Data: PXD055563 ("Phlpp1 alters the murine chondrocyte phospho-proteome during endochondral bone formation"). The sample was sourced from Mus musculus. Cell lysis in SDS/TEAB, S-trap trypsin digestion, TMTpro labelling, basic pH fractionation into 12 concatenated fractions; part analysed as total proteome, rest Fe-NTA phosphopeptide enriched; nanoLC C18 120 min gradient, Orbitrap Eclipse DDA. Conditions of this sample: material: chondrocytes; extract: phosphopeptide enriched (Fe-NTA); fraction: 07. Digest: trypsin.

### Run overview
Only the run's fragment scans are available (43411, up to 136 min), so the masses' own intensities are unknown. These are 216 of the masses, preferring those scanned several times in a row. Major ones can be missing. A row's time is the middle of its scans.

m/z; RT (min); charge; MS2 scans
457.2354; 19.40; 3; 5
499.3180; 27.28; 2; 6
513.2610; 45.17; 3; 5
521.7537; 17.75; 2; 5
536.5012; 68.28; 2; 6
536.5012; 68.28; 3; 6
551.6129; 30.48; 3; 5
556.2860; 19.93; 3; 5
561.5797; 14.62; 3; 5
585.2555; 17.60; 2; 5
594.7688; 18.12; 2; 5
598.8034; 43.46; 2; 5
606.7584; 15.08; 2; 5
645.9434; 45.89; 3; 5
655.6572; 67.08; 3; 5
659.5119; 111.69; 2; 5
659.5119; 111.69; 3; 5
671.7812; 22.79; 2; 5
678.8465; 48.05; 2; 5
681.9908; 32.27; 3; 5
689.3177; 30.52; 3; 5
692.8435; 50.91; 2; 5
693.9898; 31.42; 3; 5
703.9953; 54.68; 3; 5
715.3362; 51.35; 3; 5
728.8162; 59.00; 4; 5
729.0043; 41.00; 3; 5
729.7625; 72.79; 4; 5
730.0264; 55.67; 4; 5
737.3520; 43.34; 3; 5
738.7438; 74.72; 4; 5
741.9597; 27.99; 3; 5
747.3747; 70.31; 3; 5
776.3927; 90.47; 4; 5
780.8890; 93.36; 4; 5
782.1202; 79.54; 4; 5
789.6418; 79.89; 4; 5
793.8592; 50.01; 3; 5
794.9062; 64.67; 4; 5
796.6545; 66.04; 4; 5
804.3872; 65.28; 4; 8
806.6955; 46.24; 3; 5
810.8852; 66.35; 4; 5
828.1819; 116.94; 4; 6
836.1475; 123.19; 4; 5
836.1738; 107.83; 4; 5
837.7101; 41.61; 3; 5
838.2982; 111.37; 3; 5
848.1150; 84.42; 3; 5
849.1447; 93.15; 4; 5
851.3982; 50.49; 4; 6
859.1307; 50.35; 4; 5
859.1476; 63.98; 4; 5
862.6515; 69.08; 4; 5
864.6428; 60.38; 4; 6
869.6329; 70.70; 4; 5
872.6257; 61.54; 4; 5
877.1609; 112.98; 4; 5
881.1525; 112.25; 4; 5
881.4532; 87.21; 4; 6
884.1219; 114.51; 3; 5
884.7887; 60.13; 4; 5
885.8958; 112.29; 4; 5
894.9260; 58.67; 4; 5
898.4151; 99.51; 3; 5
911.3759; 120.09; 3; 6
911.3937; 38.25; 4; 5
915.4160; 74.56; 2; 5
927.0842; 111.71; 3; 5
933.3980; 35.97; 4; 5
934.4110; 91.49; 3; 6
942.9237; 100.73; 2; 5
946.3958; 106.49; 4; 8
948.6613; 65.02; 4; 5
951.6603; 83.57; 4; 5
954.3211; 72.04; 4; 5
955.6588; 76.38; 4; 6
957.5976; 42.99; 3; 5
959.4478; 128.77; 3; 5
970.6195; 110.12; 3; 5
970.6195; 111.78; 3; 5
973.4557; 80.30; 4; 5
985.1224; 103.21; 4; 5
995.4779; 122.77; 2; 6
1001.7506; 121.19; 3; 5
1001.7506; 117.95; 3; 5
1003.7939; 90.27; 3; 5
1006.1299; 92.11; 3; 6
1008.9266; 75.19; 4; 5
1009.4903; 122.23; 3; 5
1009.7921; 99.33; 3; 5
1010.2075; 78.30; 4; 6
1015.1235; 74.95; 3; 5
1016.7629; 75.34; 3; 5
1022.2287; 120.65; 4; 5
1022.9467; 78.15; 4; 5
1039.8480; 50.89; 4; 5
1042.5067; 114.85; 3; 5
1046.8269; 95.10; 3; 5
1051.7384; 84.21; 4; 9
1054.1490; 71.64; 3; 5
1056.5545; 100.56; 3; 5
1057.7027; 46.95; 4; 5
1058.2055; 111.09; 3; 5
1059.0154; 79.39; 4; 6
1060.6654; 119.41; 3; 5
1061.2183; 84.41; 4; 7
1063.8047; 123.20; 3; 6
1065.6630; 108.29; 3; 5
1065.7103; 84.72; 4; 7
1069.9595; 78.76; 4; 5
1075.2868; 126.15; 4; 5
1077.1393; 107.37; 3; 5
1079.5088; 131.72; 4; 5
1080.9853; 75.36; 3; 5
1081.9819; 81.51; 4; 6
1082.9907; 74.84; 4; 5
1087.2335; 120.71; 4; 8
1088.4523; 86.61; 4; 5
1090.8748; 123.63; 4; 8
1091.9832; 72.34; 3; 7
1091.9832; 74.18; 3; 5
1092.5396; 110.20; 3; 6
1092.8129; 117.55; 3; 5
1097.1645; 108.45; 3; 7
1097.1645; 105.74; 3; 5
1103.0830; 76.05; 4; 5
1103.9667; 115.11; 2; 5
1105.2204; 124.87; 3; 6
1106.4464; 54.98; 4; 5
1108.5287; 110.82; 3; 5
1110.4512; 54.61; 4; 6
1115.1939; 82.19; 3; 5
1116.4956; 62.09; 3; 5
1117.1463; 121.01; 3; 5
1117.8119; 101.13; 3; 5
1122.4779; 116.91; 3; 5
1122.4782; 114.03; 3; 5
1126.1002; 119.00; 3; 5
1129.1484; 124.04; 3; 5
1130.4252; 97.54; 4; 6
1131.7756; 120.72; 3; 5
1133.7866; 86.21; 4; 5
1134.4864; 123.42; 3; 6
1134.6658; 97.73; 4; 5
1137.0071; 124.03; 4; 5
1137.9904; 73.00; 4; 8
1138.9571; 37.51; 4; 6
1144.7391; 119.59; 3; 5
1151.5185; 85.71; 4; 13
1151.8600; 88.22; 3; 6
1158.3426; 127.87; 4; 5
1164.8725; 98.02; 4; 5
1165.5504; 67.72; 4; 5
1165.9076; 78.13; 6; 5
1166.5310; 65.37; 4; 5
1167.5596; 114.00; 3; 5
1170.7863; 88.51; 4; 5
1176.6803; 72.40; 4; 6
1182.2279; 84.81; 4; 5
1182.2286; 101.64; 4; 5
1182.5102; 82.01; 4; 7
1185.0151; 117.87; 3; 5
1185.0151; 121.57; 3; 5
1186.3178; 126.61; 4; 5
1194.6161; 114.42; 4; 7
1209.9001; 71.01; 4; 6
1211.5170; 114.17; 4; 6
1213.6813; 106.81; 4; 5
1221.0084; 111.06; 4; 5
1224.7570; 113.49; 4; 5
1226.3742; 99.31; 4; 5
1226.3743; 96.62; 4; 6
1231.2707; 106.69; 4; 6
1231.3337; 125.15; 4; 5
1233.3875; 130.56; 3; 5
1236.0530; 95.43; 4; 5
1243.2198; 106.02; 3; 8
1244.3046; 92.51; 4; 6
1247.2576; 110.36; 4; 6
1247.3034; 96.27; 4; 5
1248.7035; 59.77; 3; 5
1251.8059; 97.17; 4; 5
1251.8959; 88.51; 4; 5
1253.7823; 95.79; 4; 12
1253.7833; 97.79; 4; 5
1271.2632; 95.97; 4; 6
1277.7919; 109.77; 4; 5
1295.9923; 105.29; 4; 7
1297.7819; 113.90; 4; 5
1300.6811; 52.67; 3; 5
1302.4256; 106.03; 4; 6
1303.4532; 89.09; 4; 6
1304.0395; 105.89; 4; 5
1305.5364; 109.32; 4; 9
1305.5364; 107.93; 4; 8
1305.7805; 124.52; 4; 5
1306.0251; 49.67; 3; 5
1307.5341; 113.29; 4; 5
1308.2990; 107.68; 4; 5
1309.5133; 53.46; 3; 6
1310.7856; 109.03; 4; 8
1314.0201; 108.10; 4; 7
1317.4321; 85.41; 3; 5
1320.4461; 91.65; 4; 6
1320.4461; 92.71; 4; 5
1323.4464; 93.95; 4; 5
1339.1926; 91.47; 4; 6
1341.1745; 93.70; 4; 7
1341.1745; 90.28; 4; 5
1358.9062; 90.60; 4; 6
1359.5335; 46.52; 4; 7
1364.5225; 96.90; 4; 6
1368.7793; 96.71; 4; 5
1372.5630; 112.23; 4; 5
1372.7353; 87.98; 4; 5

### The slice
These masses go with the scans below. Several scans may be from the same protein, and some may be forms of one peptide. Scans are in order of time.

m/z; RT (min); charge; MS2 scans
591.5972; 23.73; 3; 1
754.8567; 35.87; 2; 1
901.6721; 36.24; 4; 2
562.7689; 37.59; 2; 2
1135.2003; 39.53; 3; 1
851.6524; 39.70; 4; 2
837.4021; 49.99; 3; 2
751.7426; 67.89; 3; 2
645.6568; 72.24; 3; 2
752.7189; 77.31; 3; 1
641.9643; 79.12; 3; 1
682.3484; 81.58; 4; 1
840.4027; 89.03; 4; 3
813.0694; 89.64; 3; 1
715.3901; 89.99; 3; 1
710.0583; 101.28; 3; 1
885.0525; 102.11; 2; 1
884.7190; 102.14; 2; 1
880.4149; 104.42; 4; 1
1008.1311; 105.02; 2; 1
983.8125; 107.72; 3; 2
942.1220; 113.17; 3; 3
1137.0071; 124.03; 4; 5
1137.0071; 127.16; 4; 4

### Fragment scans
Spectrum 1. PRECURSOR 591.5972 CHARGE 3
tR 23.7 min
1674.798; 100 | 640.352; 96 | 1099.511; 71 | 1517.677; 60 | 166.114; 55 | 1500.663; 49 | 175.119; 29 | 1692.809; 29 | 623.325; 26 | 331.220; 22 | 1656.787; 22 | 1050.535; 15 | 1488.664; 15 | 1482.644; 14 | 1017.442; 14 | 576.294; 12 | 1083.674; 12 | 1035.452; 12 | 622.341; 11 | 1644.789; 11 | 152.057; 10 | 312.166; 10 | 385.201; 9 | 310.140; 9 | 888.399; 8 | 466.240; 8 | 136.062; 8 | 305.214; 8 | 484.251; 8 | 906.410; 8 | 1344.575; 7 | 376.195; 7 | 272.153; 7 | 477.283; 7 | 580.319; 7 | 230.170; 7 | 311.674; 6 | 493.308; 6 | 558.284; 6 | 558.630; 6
Annotation: y1 +R (175.119), y2 +R (331.220), y2 2+ (166.114), y4 2+ +PD (272.153), y5 +P (640.352), y6 2+ +E (385.201), y10 (1099.511), y5-H2O (622.341), y5-NH3 (623.325), y5-H2O 2+ (311.674), y5-NH3 2+ (312.166), y6-H2O 2+ (376.195), b3-H3PO4 (576.294), b7-H3PO4 (906.410), b8-H3PO4 (1035.452), b11-H3PO4 (1344.575), internal PPD (310.140), internal PPDR (466.240), intact tag (305.214)
Interpretation: [TMTpro]-S[Phospho]SDGGSEEPPDRR
Posterior probability: 0.65
Other possibilities: [TMTpro]-SS[Phospho]DGGSEEPPDRR, 0.30

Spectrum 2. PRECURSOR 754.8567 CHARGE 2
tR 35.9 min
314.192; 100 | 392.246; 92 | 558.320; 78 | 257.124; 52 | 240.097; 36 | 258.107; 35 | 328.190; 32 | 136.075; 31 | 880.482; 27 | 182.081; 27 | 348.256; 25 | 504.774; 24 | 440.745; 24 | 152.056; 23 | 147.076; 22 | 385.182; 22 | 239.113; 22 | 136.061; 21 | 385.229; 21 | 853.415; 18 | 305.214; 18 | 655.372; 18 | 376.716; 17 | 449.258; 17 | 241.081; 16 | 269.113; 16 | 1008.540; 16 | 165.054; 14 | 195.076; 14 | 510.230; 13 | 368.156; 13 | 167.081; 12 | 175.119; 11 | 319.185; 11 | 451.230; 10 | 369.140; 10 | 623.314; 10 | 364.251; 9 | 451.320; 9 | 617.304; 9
Annotation: y1 +Q (147.076), y7 (853.415), b1 +[TMTpro]-S (392.246), y2-H2O (257.124), y2-NH3 (258.107), y3-H2O (385.182), b3-H3PO4 (558.320), b4-H3PO4 (655.372), b6-H3PO4 (880.482), b7-H3PO4 (1008.540), a1 (364.251), internal PPQQ (451.230), intact tag (305.214)
Interpretation: [TMTpro]-SPS[Phospho]PPQQQQQ
Posterior probability: 0.99

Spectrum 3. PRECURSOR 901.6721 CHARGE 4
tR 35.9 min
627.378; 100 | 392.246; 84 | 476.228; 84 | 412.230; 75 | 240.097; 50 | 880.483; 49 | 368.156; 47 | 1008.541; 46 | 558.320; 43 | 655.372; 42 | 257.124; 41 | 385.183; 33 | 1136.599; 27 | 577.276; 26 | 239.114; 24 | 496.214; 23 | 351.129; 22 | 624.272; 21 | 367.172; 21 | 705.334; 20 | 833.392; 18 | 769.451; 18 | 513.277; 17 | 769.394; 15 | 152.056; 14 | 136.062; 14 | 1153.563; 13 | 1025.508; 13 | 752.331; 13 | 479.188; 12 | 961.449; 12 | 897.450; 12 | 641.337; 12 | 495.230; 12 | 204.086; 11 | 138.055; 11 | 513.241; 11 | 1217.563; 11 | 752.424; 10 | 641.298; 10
Annotation: y4 (476.228), y5 +T (577.276), y6 +Q (705.334), y7 +Q (833.392), y8 +Q (961.449), y10 +QQ (1217.563), b1 +[TMTpro]-S (392.246), y4-CH4SO (412.230), y5-CH4SO (513.277), y6-CH4SO (641.337), y7-CH4SO (769.394), y8-CH4SO (897.450), y9-CH4SO (1025.508), y10-CH4SO (1153.563), b3-H3PO4 (558.320), b4-H3PO4 (655.372), b5-H3PO4 (752.424), b6-H3PO4 (880.483), b7-H3PO4 (1008.541), b8-H3PO4 (1136.599), internal QQ (257.124), internal QQQ (385.183), internal QQQQ (513.241)
Interpretation: [TMTpro]-SPS[Phospho]PPQQQQQQQQQQQQQQQQQTPGM[Oxidation]R
Posterior probability: 0.98

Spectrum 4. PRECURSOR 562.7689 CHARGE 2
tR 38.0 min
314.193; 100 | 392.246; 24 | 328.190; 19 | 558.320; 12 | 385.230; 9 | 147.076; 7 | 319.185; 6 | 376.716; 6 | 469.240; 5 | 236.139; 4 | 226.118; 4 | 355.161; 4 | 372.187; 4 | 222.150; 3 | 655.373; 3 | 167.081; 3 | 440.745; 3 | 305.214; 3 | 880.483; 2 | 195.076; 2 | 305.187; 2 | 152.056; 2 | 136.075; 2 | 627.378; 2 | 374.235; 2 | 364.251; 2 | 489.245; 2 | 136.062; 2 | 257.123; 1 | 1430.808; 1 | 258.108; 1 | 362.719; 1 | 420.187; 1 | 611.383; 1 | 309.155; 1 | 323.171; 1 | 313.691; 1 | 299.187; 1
Against scan 2, the neutral mass is about 384.18 Da lighter. The peaks in common include scan 2's b1 and y1. Moved by the same mass: scan 2's y7 to 469.240 (y4 here).
Annotation: y1 +Q (147.076), y3 +PQ (372.187), y4 +P (469.240), b1 +[TMTpro]-S (392.246), y2-H2O (257.123), y2-NH3 (258.108), y3-NH3 (355.161), b3-H3PO4 (558.320), b4-H3PO4 (655.373), b6-H3PO4 (880.483), a1 (364.251), internal PPQ (323.171), intact tag (305.214)
Interpretation: [TMTpro]-SPS[Phospho]PPQQ
Posterior probability: 0.99

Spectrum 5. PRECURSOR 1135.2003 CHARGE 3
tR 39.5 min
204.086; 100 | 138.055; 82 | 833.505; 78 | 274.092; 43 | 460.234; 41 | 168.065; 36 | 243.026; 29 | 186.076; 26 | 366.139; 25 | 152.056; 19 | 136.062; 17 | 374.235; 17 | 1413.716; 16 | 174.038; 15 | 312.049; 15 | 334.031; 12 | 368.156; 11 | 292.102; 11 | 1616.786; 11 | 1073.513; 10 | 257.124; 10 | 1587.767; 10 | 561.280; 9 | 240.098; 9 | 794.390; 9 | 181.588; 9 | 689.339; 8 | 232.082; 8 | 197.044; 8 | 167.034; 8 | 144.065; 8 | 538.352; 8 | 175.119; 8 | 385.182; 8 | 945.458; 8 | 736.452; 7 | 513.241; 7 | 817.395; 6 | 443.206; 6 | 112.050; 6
Annotation: y1 +R (175.119), y4 +PGM (460.234), y5 +T (561.280), y6 +Q (689.339), y7 +Q (817.395), y8 +Q (945.458), y9 +Q (1073.513), y4-NH3 (443.206)
Interpretation: [TMTpro]-S[Phospho]PPQQQQQQQQQQQQQQQQQTPGMR
Posterior probability: 0.90

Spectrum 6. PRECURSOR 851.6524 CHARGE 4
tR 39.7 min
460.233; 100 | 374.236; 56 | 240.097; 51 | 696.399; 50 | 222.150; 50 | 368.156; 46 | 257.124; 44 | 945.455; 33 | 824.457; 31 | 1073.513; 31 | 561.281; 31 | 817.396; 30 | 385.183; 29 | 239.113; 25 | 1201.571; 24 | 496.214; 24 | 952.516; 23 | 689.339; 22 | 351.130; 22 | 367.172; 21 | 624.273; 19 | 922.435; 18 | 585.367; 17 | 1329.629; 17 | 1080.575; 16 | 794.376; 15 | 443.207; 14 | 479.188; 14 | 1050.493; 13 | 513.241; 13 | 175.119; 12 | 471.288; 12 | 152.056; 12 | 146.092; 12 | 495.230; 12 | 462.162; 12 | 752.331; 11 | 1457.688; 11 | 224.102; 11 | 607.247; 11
The same neutral mass as scan 5, in a different charge state and at about the same time. Recurring here: that scan's y1, y4, y5, y6, y7, y8 and y9.
Annotation: y1 +R (175.119), y4 +PGM (460.233), y5 +T (561.281), y6 +Q (689.339), y7 +Q (817.396), y8 +Q (945.455), y9 +Q (1073.513), y10 +Q (1201.571), y11 +Q (1329.629), y12 +Q (1457.688), b4 (794.376), b5 +Q (922.435), b6 +Q (1050.493), y4-NH3 (443.207), b2-H3PO4 (471.288), b4-H3PO4 (696.399), b5-H3PO4 (824.457), b6-H3PO4 (952.516), b7-H3PO4 (1080.575), internal QQ (257.124), internal QQQ (385.183), internal QQQQ (513.241)
Interpretation: [TMTpro]-S[Phospho]PPQQQQQQQQQQQQQQQQQTPGMR
Posterior probability: 0.99

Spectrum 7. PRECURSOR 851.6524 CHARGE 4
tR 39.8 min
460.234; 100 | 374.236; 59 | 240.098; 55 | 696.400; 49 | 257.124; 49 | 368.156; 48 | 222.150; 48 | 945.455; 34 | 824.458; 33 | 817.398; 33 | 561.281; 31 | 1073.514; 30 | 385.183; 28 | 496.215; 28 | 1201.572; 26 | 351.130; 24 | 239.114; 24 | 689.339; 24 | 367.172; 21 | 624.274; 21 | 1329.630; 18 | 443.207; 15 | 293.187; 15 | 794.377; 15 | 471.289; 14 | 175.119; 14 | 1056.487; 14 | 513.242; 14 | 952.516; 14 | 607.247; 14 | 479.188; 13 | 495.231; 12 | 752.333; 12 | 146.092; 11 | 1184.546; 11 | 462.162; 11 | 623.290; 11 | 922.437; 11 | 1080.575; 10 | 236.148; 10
The same precursor as scan 6 and at about the same time. Recurring here: that scan's y4, y5, y6, y7, y8, y9, y10 and y11.
Annotation: y1 +R (175.119), y4 +PGM (460.234), y5 +T (561.281), y6 +Q (689.339), y7 +Q (817.398), y8 +Q (945.455), y9 +Q (1073.514), y10 +Q (1201.572), y11 +Q (1329.630), b4 (794.377), b5 +Q (922.437), y4-NH3 (443.207), y9-NH3 (1056.487), y10-NH3 (1184.546), b2-H3PO4 (471.289), b4-H3PO4 (696.400), b5-H3PO4 (824.458), b6-H3PO4 (952.516), b7-H3PO4 (1080.575), internal QQ (257.124), internal QQQ (385.183), internal QQQQ (513.242)
Interpretation: [TMTpro]-S[Phospho]PPQQQQQQQQQQQQQQQQQTPGMR
Posterior probability: 0.99

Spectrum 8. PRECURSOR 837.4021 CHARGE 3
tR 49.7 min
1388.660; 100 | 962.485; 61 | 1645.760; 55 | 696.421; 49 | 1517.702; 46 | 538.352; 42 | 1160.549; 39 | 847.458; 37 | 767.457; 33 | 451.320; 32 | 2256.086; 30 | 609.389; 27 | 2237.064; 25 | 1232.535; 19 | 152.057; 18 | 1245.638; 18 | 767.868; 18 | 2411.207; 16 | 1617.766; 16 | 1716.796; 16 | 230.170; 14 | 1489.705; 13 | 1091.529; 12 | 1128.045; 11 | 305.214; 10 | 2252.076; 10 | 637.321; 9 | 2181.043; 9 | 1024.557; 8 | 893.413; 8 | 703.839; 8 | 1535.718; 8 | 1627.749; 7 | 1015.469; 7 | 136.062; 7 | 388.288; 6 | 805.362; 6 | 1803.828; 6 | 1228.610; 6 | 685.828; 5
Annotation: y1 +K[TMTpro] (451.320), y2 +S (538.352), y3 +A (609.389), y4 +S (696.421), y5 +A (767.457), y7 +EQ (1024.557), b5 (847.458), b6 +D (962.485), b7 +E (1091.529), b8-H3PO4 (1160.549), b9-H3PO4 2+ (637.321), b10-H3PO4 (1388.660), b11-H3PO4 (1517.702), b12-H3PO4 (1645.760), b13-H3PO4 (1716.796), b14-H3PO4 (1803.828), intact tag (305.214)
Interpretation: [TMTpro]-AREADDES[Phospho]LDEQASASK[TMTpro]
Posterior probability: 0.99

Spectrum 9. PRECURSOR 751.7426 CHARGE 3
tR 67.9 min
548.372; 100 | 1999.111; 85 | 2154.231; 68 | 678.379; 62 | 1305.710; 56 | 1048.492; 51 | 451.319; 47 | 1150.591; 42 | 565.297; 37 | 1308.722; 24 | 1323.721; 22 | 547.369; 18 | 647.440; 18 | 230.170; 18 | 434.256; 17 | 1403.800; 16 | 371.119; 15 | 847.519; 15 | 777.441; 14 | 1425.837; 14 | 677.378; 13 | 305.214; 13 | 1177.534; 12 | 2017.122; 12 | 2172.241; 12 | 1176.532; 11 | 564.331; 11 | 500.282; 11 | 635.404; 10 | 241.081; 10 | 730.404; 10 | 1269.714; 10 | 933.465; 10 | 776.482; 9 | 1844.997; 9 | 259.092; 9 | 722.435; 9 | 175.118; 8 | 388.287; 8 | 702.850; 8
Annotation: y1 +K[TMTpro] (451.319), y4 +PVE (776.482), y5 +A (847.519), y10 (1425.837), b3 +[TMTpro]-TAS (564.331), b5-H3PO4 (730.404), b10-H3PO4 (1308.722), intact tag (305.214)
Interpretation: [TMTpro]-TASPS[Phospho]PLRPDAPVEK[TMTpro]
Posterior probability: 0.90

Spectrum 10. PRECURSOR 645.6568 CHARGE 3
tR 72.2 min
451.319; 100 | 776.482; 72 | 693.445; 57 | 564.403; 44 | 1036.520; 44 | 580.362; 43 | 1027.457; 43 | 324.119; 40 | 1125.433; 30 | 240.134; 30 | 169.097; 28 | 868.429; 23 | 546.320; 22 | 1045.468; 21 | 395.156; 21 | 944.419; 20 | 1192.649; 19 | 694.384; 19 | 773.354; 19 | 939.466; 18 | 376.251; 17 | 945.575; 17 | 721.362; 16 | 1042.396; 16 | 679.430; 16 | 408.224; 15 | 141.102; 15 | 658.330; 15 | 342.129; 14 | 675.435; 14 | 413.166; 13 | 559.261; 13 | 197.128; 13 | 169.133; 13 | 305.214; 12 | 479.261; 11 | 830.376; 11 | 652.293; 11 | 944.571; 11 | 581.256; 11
Annotation: y1 +K[TMTpro] (451.319), y2 +I (564.403), y3 +D (679.430), y4 +P (776.482), y6 +PA (944.571), intact tag (305.214)
Interpretation: [TMTpro]-YLS[Phospho]Y[Phospho]PAPDIK[TMTpro]
Posterior probability: 0.65
Other possibilities: [TMTpro]-Y[Phospho]LS[Phospho]YPAPDIK[TMTpro], 0.05; anything else, 0.30

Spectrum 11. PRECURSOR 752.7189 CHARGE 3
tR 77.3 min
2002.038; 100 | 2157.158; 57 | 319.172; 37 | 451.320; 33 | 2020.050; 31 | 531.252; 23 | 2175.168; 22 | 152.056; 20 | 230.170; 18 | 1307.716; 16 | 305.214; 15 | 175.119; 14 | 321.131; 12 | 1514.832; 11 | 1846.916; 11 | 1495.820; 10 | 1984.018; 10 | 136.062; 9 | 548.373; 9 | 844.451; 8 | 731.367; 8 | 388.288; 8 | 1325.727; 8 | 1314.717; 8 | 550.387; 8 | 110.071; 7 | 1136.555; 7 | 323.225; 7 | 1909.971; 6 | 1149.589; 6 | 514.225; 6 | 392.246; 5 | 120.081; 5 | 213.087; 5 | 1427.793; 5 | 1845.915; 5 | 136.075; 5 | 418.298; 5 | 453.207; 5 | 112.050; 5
Annotation: y1 +R (175.119), y3 +SG (319.172), y5 +PD (531.252), y7 +SI (731.367), y8 +L (844.451), y10 +YE (1136.555), b1 +[TMTpro]-S (392.246), y5-NH3 (514.225), b6-H3PO4 (1314.717), b7-H3PO4 (1427.793), b8-H3PO4 (1514.832), Y immonium (136.075), intact tag (305.214)
Interpretation: [TMTpro]-SK[TMTpro]S[Phospho]EYELSIPDSGR
Posterior probability: 0.95

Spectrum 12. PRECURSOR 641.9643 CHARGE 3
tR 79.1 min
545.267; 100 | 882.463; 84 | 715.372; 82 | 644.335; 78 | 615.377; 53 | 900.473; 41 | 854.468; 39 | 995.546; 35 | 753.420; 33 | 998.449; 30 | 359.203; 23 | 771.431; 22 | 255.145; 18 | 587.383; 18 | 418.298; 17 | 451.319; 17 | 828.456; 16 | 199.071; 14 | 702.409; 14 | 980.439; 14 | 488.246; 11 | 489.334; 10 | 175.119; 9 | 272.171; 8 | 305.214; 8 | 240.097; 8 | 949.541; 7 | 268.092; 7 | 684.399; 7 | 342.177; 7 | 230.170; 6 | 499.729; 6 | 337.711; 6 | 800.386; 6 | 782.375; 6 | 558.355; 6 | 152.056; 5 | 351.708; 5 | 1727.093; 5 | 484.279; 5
Annotation: y1 +R (175.119), y2 +P (272.171), y3 +S (359.203), y4 +E (488.246), y5 +G (545.267), y6 +V (644.335), y7 +A (715.372), y8 +L (828.456), b1 +[TMTpro]-L (418.298), b2 +A (489.334), b5 +S[Phospho]GS (800.386), y2-NH3 (255.145), y3-NH3 (342.177), b3-H3PO4 (558.355), b4-H3PO4 (615.377), b5-H3PO4 (702.409), b5-H2O (782.375), b7-H3PO4 (998.449), intact tag (305.214)
Interpretation: [TMTpro]-LAS[Phospho]GSS[Phospho]ELAVGESPR
Posterior probability: 0.95

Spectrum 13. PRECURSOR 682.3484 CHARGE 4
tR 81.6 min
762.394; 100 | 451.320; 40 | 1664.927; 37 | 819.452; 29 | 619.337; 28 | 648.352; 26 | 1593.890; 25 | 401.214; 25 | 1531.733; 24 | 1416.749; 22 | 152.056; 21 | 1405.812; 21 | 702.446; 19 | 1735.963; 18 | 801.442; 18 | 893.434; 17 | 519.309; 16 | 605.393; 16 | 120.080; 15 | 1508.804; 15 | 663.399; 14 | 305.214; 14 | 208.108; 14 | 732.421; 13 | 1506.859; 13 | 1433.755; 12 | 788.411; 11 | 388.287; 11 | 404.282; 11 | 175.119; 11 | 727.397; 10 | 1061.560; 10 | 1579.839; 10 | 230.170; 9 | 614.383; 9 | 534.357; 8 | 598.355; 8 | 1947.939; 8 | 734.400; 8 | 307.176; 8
Annotation: y1 +R (175.119), y3 +PE (401.214), b1 +[TMTpro]-V (404.282), b2 +D (519.309), b3 +E (648.352), b4 +N (762.394), b5 +M (893.434), y9-H3PO4 (1405.812), y10-H3PO4 (1506.859), y11-H3PO4 (1593.890), y12-H3PO4 (1664.927), y13-H3PO4 (1735.963), y14-NH3 (1947.939), a4 (734.400), intact tag (305.214)
Interpretation: [TMTpro]-VDENMAASTYS[Phospho]LNK[TMTpro]IPER
Posterior probability: 0.90
Other possibilities: [TMTpro]-VDENMAAST[Phospho]YSLNK[TMTpro]IPER, 0.05

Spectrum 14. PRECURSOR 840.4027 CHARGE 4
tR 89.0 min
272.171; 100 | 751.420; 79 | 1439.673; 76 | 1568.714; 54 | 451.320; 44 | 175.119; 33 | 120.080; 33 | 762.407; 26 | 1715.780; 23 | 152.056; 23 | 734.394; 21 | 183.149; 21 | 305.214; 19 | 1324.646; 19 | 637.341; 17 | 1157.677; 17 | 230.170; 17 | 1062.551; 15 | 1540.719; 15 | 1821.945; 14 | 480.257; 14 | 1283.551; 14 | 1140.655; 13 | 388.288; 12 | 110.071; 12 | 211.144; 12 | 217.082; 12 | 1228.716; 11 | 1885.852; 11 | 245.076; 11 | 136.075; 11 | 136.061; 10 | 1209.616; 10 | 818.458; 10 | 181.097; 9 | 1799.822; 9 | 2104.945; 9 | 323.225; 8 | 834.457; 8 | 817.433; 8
Annotation: y1 +R (175.119), y2 +P (272.171), y6 (751.420), b4 (762.407), b7 +VSN (1062.551), b8 +F (1209.616), b9 +D (1324.646), b10 +D (1439.673), b11 +E (1568.714), b12 +F (1715.780), y5-NH3 (637.341), y6-NH3 (734.394), y7-H3PO4 (834.457), y10-H3PO4 (1157.677), y11-H3PO4 (1228.716), y16-H3PO4 (1821.945), b14-H2O (1885.852), a11 (1540.719), internal PI-CO (183.149), internal PI (211.144), internal SE (217.082), internal ED (245.076), internal PPRE (480.257), F immonium (120.080), intact tag (305.214)
Interpretation: [TMTpro]-GREDVSNFDDEFTSEAPILT[Phospho]PPREPR
Posterior probability: 0.98

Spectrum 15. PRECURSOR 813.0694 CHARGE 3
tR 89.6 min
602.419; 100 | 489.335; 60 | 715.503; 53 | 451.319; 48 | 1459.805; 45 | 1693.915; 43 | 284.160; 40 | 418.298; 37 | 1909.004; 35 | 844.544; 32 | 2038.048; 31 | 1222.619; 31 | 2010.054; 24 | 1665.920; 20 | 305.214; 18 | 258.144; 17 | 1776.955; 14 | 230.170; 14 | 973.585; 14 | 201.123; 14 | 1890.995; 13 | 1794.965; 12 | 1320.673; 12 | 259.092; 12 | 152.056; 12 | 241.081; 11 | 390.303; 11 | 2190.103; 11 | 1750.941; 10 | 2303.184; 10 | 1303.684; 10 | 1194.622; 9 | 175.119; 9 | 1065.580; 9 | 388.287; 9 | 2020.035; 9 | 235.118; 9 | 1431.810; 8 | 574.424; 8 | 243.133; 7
Annotation: b1 +[TMTpro]-I (418.298), b2 +A (489.335), b3 +L (602.419), b4 +L (715.503), b5 +E (844.544), b6 +E (973.585), b10 (1459.805), b12 +PH (1693.915), b13 +T (1794.965), b14 +N (1909.004), b15 +E (2038.048), y2-H3PO4 (201.123), b13-H2O (1776.955), b14-H2O (1890.995), b15-H2O (2020.035), a1 (390.303), a3 (574.424), a10 (1431.810), a12 (1665.920), a15 (2010.054), internal PH (235.118), internal EE-H2O (241.081), internal LE (243.133), internal EE (259.092), intact tag (305.214)
Interpretation: [TMTpro]-IALLEEENSRPHTNETS[Phospho]L
Posterior probability: 0.70
Other possibilities: [TMTpro]-IALLEEENSRPHTNET[Phospho]SL, 0.10; [TMTpro]-IALLEEENSRPHT[Phospho]NETSL, 0.10; [TMTpro]-IALLEEENS[Phospho]RPHTNETSL, 0.05

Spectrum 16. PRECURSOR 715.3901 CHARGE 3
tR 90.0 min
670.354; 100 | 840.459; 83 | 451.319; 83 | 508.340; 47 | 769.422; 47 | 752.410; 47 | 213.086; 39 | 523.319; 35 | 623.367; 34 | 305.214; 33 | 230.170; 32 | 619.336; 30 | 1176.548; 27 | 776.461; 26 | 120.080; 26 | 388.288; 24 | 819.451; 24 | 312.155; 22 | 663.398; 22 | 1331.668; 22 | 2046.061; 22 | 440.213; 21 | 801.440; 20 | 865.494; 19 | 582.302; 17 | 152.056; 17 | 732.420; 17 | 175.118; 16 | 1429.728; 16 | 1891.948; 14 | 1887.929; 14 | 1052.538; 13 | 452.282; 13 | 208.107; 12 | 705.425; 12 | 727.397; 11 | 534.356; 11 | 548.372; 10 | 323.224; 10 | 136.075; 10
Annotation: y1 +K[TMTpro] (451.319), y2 +G (508.340), y3 +D (623.367), y4 +E (752.410), y5 +I (865.494), b1 +[TMTpro]-F (452.282), b2 +A (523.319), b3 +M[Oxidation] (670.354), b4 +V (769.422), b5 +A (840.459), b7 +PD (1052.538), b4-CH4SO (705.425), b5-CH4SO (776.461), internal PD (213.086), internal PDV (312.155), internal PDVQ (440.213), F immonium (120.080), intact tag (305.214)
Interpretation: [TMTpro]-FAM[Oxidation]VAPDVQIEDGK[TMTpro]
Posterior probability: 0.99

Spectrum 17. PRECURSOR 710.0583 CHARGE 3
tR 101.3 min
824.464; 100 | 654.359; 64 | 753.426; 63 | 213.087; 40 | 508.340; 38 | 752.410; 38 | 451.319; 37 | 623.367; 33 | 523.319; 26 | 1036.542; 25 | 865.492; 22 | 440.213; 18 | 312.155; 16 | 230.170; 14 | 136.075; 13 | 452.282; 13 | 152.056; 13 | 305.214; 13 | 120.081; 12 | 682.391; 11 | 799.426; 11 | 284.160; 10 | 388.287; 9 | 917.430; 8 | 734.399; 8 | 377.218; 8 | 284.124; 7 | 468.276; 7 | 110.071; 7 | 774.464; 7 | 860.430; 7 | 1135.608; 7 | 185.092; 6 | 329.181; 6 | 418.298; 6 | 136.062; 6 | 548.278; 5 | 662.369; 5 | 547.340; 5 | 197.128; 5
Against scan 16, this peptide measures about 16.00 Da lighter. Recurring here: that scan's b1, b2, y1, y2, y3, y4 and y5. Shifted by that mass: that scan's b3 to 654.359, b4 to 753.426, b5 to 824.464, b7 to 1036.542.
Annotation: y1 +K[TMTpro] (451.319), y2 +G (508.340), y3 +D (623.367), y4 +E (752.410), y5 +I (865.492), b1 +[TMTpro]-F (452.282), b2 +A (523.319), b3 +M (654.359), b4 +V (753.426), b5 +A (824.464), b7 +PD (1036.542), b8 +V (1135.608), y4-H2O (734.399), internal PD-CO (185.092), internal PD (213.087), internal APD (284.124), internal PDV (312.155), internal PDVQ (440.213), F immonium (120.081), intact tag (305.214)
Interpretation: [TMTpro]-FAMVAPDVQIEDGK[TMTpro]
Posterior probability: 0.99

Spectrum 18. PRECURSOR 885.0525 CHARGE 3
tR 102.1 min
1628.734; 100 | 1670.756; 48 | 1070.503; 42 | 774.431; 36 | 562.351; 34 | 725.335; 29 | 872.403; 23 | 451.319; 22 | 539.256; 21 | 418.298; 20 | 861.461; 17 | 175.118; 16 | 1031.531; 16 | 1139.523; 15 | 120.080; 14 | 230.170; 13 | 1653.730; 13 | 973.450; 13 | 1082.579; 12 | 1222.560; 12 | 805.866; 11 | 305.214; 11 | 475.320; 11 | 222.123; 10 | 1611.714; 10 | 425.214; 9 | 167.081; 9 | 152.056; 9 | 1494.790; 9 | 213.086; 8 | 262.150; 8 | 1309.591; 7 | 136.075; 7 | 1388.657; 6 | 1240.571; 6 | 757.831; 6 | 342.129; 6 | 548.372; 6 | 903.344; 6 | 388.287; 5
Annotation: y1 +R (175.118), y2 +S (262.150), y3 +Y (425.214), y4 +N (539.256), y5 +W (725.335), y6 +F (872.403), y7 +T (973.450), y8 +P (1070.503), b1 +[TMTpro]-L (418.298), b2 +G (475.320), b3 +S (562.351), b5 +PD (774.431), b6 +S (861.461), y9-H3PO4 (1139.523), y10-H3PO4 (1240.571), b8-H3PO4 (1031.531), internal PD (213.086), F immonium (120.080), Y immonium (136.075), intact tag (305.214)
Interpretation: [TMTpro]-LGSPDSTS[Phospho]PSTS[Phospho]PTFWNYSR with an M+2 precursor
Posterior probability: 0.75
Other possibilities: [TMTpro]-LGSPDST[Phospho]SPSTS[Phospho]PTFWNYSR with an M+2 precursor, 0.15; [TMTpro]-LGSPDSTSPS[Phospho]TS[Phospho]PTFWNYSR with an M+2 precursor, 0.05

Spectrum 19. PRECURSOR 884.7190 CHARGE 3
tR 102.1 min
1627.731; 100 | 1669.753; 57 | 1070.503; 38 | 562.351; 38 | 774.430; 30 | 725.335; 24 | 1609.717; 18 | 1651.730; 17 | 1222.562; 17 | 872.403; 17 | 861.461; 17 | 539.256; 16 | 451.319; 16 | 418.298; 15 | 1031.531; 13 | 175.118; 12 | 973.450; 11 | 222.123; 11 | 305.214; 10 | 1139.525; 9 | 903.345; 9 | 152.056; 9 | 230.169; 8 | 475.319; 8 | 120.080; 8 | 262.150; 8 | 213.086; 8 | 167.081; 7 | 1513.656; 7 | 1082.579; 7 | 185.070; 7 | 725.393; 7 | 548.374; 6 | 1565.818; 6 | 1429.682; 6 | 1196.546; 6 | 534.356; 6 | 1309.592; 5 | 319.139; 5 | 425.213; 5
Annotation: y1 +R (175.118), y2 +S (262.150), y3 +Y (425.213), y4 +N (539.256), y5 +W (725.335), y6 +F (872.403), y7 +T (973.450), y8 +P (1070.503), b1 +[TMTpro]-L (418.298), b2 +G (475.319), b3 +S (562.351), b5 +PD (774.430), b6 +S (861.461), y9-H3PO4 (1139.525), b8-H3PO4 (1031.531), a3 (534.356), internal PD (213.086), F immonium (120.080), intact tag (305.214)
Interpretation: [TMTpro]-LGSPDSTS[Phospho]PSTS[Phospho]PTFWNYSR with an M+1 precursor
Posterior probability: 0.70
Other possibilities: [TMTpro]-LGSPDST[Phospho]SPSTS[Phospho]PTFWNYSR with an M+1 precursor, 0.10; [TMTpro]-LGSPDSTSPS[Phospho]TS[Phospho]PTFWNYSR with an M+1 precursor, 0.05

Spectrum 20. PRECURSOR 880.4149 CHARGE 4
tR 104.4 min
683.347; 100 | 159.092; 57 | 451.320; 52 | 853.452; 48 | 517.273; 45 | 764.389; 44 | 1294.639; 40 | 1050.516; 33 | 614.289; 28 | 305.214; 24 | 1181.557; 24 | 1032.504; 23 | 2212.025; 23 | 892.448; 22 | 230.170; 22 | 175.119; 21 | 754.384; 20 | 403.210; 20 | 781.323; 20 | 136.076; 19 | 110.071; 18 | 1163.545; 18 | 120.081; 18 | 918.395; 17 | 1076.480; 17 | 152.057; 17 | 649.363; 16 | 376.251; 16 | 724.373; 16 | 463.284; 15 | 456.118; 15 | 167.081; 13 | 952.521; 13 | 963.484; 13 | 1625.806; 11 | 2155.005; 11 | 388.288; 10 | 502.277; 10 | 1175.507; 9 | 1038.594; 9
Annotation: y1 +R (175.119), y5 (517.273), y7 +PS[Phospho] (781.323), b1 +[TMTpro]-A (376.251), b2 +S (463.284), b3 +W (649.363), b4 +D (764.389), b5 +Q (892.448), b6 +A (963.484), b7 +S (1050.516), b8 +M (1181.557), b9 +L (1294.639), b12 +PPH (1625.806), b17 (2155.005), b18 +G (2212.025), y7-H3PO4 (683.347), y8-H3PO4 (754.384), y9-H3PO4 (853.452), y10-H3PO4 (952.521), b7-H2O (1032.504), b8-H2O (1163.545), internal PPHA (403.210), internal PPHAV (502.277), H immonium (110.071), W immonium (159.092), intact tag (305.214)
Interpretation: [TMTpro]-ASWDQASMLPPHAVEDDGWAVVAPS[Phospho]PSSAR
Posterior probability: 0.99

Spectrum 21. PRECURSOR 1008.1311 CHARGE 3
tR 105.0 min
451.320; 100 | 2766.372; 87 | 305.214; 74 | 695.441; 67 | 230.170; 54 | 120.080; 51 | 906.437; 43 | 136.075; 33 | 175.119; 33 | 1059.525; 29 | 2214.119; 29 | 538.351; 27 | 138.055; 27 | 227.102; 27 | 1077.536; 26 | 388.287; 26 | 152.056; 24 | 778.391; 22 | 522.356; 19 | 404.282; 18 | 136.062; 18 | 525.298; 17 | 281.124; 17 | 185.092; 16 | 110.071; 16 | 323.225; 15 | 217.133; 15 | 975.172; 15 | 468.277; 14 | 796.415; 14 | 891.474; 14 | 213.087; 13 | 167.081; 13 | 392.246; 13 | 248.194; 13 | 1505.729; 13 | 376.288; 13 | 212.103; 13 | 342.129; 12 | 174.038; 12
Annotation: y1 +K[TMTpro] (451.320), y3 +PF (695.441), b1 +[TMTpro]-S (392.246), b5-H3PO4 (778.391), b6-H3PO4 (891.474), b8-H3PO4 (1077.536), F immonium (120.080), intact tag (305.214)
Interpretation: [TMTpro]-SETSS[Phospho]IADPSSPNPFGSS[Phospho]NPFK[TMTpro] with an M+1 precursor
Posterior probability: 0.10
Other possibilities: [TMTpro]-SETSS[Phospho]IADPSS[Phospho]PNPFGSSNPFK[TMTpro] with an M+1 precursor, 0.10; [TMTpro]-SETSS[Phospho]IADPSSPNPFGS[Phospho]SNPFK[TMTpro] with an M+1 precursor, 0.10; [TMTpro]-SETS[Phospho]SIADPSSPNPFGSS[Phospho]NPFK[TMTpro] with an M+1 precursor, 0.05; anything else, 0.65

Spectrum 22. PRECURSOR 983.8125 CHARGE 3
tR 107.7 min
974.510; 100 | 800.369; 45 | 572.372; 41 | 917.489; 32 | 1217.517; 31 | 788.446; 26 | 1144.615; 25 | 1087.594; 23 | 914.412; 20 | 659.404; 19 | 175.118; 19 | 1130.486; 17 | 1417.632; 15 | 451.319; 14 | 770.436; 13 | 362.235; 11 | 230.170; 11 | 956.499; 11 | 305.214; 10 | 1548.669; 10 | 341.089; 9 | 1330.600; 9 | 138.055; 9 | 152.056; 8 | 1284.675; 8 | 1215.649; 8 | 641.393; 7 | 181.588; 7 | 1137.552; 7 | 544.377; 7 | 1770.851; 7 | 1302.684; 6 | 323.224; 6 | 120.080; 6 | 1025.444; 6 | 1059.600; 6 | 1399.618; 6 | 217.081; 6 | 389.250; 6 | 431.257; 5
Annotation: y1 +R (175.118), y3 +TI (389.250), y6 +PY[Phospho]A (800.369), y7 +N (914.412), y9 +SE (1130.486), y10 +S (1217.517), y11 +L (1330.600), y12 +S (1417.632), y13 +M (1548.669), b1 +[TMTpro]-G (362.235), b3 +PI (572.372), b4 +S (659.404), b5 +E (788.446), b6 +E (917.489), b7 +G (974.510), b8 +L (1087.594), b9 +G (1144.615), b10 +A (1215.649), b11 +S (1302.684), y8-H2O (1025.444), y12-H2O (1399.618), b4-H2O (641.393), b5-H2O (770.436), b7-H2O (956.499), b11-H2O (1284.675), a3 (544.377), a8 (1059.600), internal SE (217.081), internal PY[Phospho] (341.089), intact tag (305.214)
Interpretation: [TMTpro]-GPISEEGLGASVMSLSSENPY[Phospho]ATIR
Posterior probability: 0.99

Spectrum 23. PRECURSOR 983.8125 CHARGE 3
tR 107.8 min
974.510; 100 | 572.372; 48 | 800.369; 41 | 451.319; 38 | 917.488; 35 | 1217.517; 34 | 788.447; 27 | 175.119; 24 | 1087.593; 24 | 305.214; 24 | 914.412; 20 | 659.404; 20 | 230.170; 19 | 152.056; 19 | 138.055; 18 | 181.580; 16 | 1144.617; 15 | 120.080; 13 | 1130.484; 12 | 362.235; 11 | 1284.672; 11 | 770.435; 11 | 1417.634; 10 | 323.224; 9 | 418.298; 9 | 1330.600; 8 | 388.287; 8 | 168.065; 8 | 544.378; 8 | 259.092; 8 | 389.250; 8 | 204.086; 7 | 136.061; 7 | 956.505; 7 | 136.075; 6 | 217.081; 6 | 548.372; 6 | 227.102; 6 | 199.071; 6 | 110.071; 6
Same precursor as scan 22 and at about the same time. Recurring here: that scan's y1, y3, y6, y7, y9, y10, y11 and y12.
Annotation: y1 +R (175.119), y3 +TI (389.250), y6 +PY[Phospho]A (800.369), y7 +N (914.412), y9 +SE (1130.484), y10 +S (1217.517), y11 +L (1330.600), y12 +S (1417.634), b1 +[TMTpro]-G (362.235), b3 +PI (572.372), b4 +S (659.404), b5 +E (788.447), b6 +E (917.488), b7 +G (974.510), b8 +L (1087.593), b9 +G (1144.617), b5-H2O (770.435), b7-H2O (956.505), b11-H2O (1284.672), a3 (544.378), internal SE-H2O (199.071), internal SE (217.081), internal EE (259.092), Y immonium (136.075), intact tag (305.214)
Interpretation: [TMTpro]-GPISEEGLGASVMSLSSENPY[Phospho]ATIR
Posterior probability: 0.99

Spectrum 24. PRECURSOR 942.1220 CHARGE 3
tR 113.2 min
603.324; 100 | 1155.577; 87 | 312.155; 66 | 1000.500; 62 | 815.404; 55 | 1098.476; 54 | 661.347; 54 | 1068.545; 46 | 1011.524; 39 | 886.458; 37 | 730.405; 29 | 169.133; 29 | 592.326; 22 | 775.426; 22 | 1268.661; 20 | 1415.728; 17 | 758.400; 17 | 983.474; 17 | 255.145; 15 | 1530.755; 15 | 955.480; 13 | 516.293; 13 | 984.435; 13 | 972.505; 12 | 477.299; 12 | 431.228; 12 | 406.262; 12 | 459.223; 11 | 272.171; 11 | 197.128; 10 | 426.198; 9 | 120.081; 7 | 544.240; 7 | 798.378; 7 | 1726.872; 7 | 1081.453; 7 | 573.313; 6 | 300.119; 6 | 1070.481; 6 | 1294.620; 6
Annotation: y2 +PR (272.171), y4 +PF (516.293), y5 +S (603.324), y7 +PD (815.404), y9 +PV (1011.524), y10 +G (1068.545), y11 +S (1155.577), y12 +I (1268.661), y13 +F (1415.728), y14 +D (1530.755), y16 +PV (1726.872), b1 +[TMTpro]-T (406.262), b7 (1098.476), y2-NH3 (255.145), y7-NH3 (798.378), internal PV-CO (169.133), internal PV (197.128), internal DSP (300.119), internal PVD (312.155), internal NPVD (426.198), internal PVDF (459.223), internal PDSPF (544.240), F immonium (120.081)
Interpretation: [TMTpro]-TC[Trioxidation]DSPQNPVDFISGPVPDSPFPR
Posterior probability: 0.90

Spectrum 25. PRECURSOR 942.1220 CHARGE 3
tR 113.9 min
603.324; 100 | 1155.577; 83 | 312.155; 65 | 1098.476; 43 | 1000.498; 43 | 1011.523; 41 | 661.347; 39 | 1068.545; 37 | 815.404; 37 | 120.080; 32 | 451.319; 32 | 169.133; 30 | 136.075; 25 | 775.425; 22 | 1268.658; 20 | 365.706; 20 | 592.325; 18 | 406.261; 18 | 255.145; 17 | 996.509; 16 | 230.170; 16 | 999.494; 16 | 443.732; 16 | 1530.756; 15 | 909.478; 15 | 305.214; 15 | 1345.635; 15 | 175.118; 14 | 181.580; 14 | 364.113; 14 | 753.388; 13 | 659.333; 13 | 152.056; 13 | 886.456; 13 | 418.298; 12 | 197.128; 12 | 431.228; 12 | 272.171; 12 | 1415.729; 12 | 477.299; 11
Same precursor as scan 24. Recurring here: scan 24's y5, y7, y9, y10, y11, y12, y13 and y14.
Annotation: y1 +R (175.118), y2 +P (272.171), y5 +SPF (603.324), y7 +PD (815.404), y9 +PV (1011.523), y10 +G (1068.545), y11 +S (1155.577), y12 +I (1268.658), y13 +F (1415.729), y14 +D (1530.756), b1 +[TMTpro]-T (406.261), b7 (1098.476), y2-NH3 (255.145), internal PV-CO (169.133), internal PV (197.128), internal PVD (312.155), F immonium (120.080), intact tag (305.214)
Interpretation: [TMTpro]-TC[Trioxidation]DSPQNPVDFISGPVPDSPFPR
Posterior probability: 0.90

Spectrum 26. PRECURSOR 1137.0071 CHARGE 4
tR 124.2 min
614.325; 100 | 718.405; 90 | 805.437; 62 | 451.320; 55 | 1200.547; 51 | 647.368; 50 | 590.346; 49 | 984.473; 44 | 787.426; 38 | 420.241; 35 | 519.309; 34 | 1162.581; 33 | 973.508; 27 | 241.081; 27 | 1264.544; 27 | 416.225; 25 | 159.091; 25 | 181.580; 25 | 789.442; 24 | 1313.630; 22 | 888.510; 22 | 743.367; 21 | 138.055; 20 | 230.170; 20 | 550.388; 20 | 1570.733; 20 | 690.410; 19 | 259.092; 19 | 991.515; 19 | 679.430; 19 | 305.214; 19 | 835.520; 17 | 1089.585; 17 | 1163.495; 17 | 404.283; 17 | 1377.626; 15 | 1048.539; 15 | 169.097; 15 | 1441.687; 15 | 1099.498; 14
Annotation: y4 (416.225), y6 +PT (614.325), y7 +E (743.367), y11 (1163.495), y12 +T (1264.544), y13 +L (1377.626), b1 +[TMTpro]-D (420.241), b2 +V (519.309), b3 +A (590.346), b4 +G (647.368), b5 +A (718.405), b6 +S (805.437), b7 +W (991.515), b8 +G (1048.539), b9 +N (1162.581), y10-CH4SO (984.473), y11-CH4SO (1099.498), y12-CH4SO (1200.547), y13-CH4SO (1313.630), y14-CH4SO (1441.687), y15-CH4SO (1570.733), b6-H2O (787.426), b7-H2O (973.508), a5 (690.410), internal PA (169.097), internal EE-H2O (241.081), internal EE (259.092), W immonium (159.091), intact tag (305.214)
Interpretation: [TMTpro]-DVAGASWGNVS[Phospho]GEEEEEEDGPAVLVEQLTDSAM[Oxidation]EPTGPSR
Posterior probability: 0.90

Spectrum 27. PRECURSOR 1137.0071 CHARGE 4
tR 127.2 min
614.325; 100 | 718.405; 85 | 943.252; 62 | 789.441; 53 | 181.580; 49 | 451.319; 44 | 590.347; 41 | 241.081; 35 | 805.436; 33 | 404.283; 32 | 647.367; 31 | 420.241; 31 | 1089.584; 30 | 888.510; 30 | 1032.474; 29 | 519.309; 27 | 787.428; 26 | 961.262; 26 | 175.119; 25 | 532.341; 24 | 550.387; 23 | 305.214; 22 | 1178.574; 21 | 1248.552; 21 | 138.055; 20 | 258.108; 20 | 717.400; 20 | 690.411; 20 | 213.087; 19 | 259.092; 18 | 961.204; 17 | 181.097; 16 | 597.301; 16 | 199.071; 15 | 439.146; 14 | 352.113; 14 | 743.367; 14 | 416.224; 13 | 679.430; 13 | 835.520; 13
Annotation: y1 +R (175.119), y4 +GPS (416.224), y6 +PT (614.325), y7 +E (743.367), y10 +SAM (1032.474), b1 +[TMTpro]-D (420.241), b2 +V (519.309), b3 +A (590.347), b4 +G (647.367), b5 +A (718.405), b6 +S (805.436), b9 +W[Oxidation]GN (1178.574), y6-NH3 (597.301), b6-H2O (787.428), a5 (690.411), internal EE-H2O (241.081), internal EQ (258.108), internal EE (259.092), intact tag (305.214)
Interpretation: [TMTpro]-DVAGASW[Oxidation]GNVSGEEEEEEDGPAVLVEQLT[Phospho]DSAMEPTGPSR
Posterior probability: 0.45
Other possibilities: [TMTpro]-DVAGASWGNVSGEEEEEEDGPAVLVEQLTDS[Phospho]AM[Oxidation]EPTGPSR, 0.30; [TMTpro]-DVAGASWGNVSGEEEEEEDGPAVLVEQLT[Phospho]DSAM[Oxidation]EPTGPSR, 0.10; anything else, 0.15

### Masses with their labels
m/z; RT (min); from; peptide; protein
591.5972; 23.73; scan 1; [TMTpro]-S[Phospho]SDGGSEEPPDRR (site uncertain); Tanc2
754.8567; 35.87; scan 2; [TMTpro]-SPS[Phospho]PPQQQQQ; Arhgap17
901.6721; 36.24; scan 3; [TMTpro]-SPS[Phospho]PPQQQQQQQQQQQQQQQQQTPGM[Oxidation]R; Arhgap17
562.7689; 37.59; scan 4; [TMTpro]-SPS[Phospho]PPQQ; Arhgap17
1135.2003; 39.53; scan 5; [TMTpro]-S[Phospho]PPQQQQQQQQQQQQQQQQQTPGMR; Arhgap17
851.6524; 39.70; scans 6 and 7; [TMTpro]-S[Phospho]PPQQQQQQQQQQQQQQQQQTPGMR; Arhgap17
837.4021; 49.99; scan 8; [TMTpro]-AREADDES[Phospho]LDEQASASK[TMTpro]; Cdc42ep4
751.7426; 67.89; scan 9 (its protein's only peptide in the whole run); [TMTpro]-TASPS[Phospho]PLRPDAPVEK[TMTpro]; Chd8 (rests on one peptide)
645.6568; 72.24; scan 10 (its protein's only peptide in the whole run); [TMTpro]-YLS[Phospho]Y[Phospho]PAPDIK[TMTpro] (uncertain); Kdr, if the peptide is right (rests on one peptide)
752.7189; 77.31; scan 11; [TMTpro]-SK[TMTpro]S[Phospho]EYELSIPDSGR; Pkn2
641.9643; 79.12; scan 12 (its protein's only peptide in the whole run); [TMTpro]-LAS[Phospho]GSS[Phospho]ELAVGESPR; Snx7 (rests on one peptide)
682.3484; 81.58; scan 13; [TMTpro]-VDENMAASTYS[Phospho]LNK[TMTpro]IPER (site uncertain); Tanc2
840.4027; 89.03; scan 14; [TMTpro]-GREDVSNFDDEFTSEAPILT[Phospho]PPREPR; Pkn2
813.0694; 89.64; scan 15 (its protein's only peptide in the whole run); [TMTpro]-IALLEEENSRPHTNETS[Phospho]L (site uncertain); Mcc (rests on one peptide)
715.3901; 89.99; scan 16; [TMTpro]-FAM[Oxidation]VAPDVQIEDGK[TMTpro]; Uba2
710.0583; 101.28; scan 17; [TMTpro]-FAMVAPDVQIEDGK[TMTpro]; Uba2
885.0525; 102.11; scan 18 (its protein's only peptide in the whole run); [TMTpro]-LGSPDSTS[Phospho]PSTS[Phospho]PTFWNYSR with an M+2 precursor (site uncertain); Tmem209 (rests on one peptide)
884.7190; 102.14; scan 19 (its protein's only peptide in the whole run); [TMTpro]-LGSPDSTS[Phospho]PSTS[Phospho]PTFWNYSR with an M+1 precursor (site uncertain); Tmem209 (rests on one peptide)
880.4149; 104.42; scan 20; [TMTpro]-ASWDQASMLPPHAVEDDGWAVVAPS[Phospho]PSSAR; Cdc42ep4
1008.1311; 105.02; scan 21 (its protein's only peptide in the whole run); [TMTpro]-SETSS[Phospho]IADPSSPNPFGSS[Phospho]NPFK[TMTpro] with an M+1 precursor (only a guess); Zfhx4, if the peptide is right (rests on one peptide)
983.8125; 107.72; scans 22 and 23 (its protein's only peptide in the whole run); [TMTpro]-GPISEEGLGASVMSLSSENPY[Phospho]ATIR; Pear1 (rests on one peptide)
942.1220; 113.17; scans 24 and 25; [TMTpro]-TC[Trioxidation]DSPQNPVDFISGPVPDSPFPR; Usp10
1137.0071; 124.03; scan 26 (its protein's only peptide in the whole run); [TMTpro]-DVAGASWGNVS[Phospho]GEEEEEEDGPAVLVEQLTDSAM[Oxidation]EPTGPSR; Gnl1 (rests on one peptide)
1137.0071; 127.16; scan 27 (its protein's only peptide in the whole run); [TMTpro]-DVAGASW[Oxidation]GNVSGEEEEEEDGPAVLVEQLT[Phospho]DSAMEPTGPSR (site uncertain); Gnl1 (rests on one peptide)

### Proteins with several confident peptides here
- Scans 1 and 13: 2 peptides of Protein TANC2 (Tanc2, A2A690). These scans cover residues 21-33 and 228-245 of its 1994 residues.
- Scans 2, 3, 4, 5, 6 and 7: 4 peptides of Rho GTPase-activating protein 17 (Arhgap17, Q3UIA2). These scans cover residues 669-695 of its 846 residues.
- Scans 8 and 20: 2 peptides of Cdc42 effector protein 4 (Cdc42ep4, Q9JM96). These scans cover residues 57-73 and 261-290 of its 349 residues.
- Scans 11 and 14: 2 peptides of Serine/threonine-protein kinase N2 (Pkn2, Q8BWW9). These scans cover residues 619-632 and 938-963 of its 983 residues.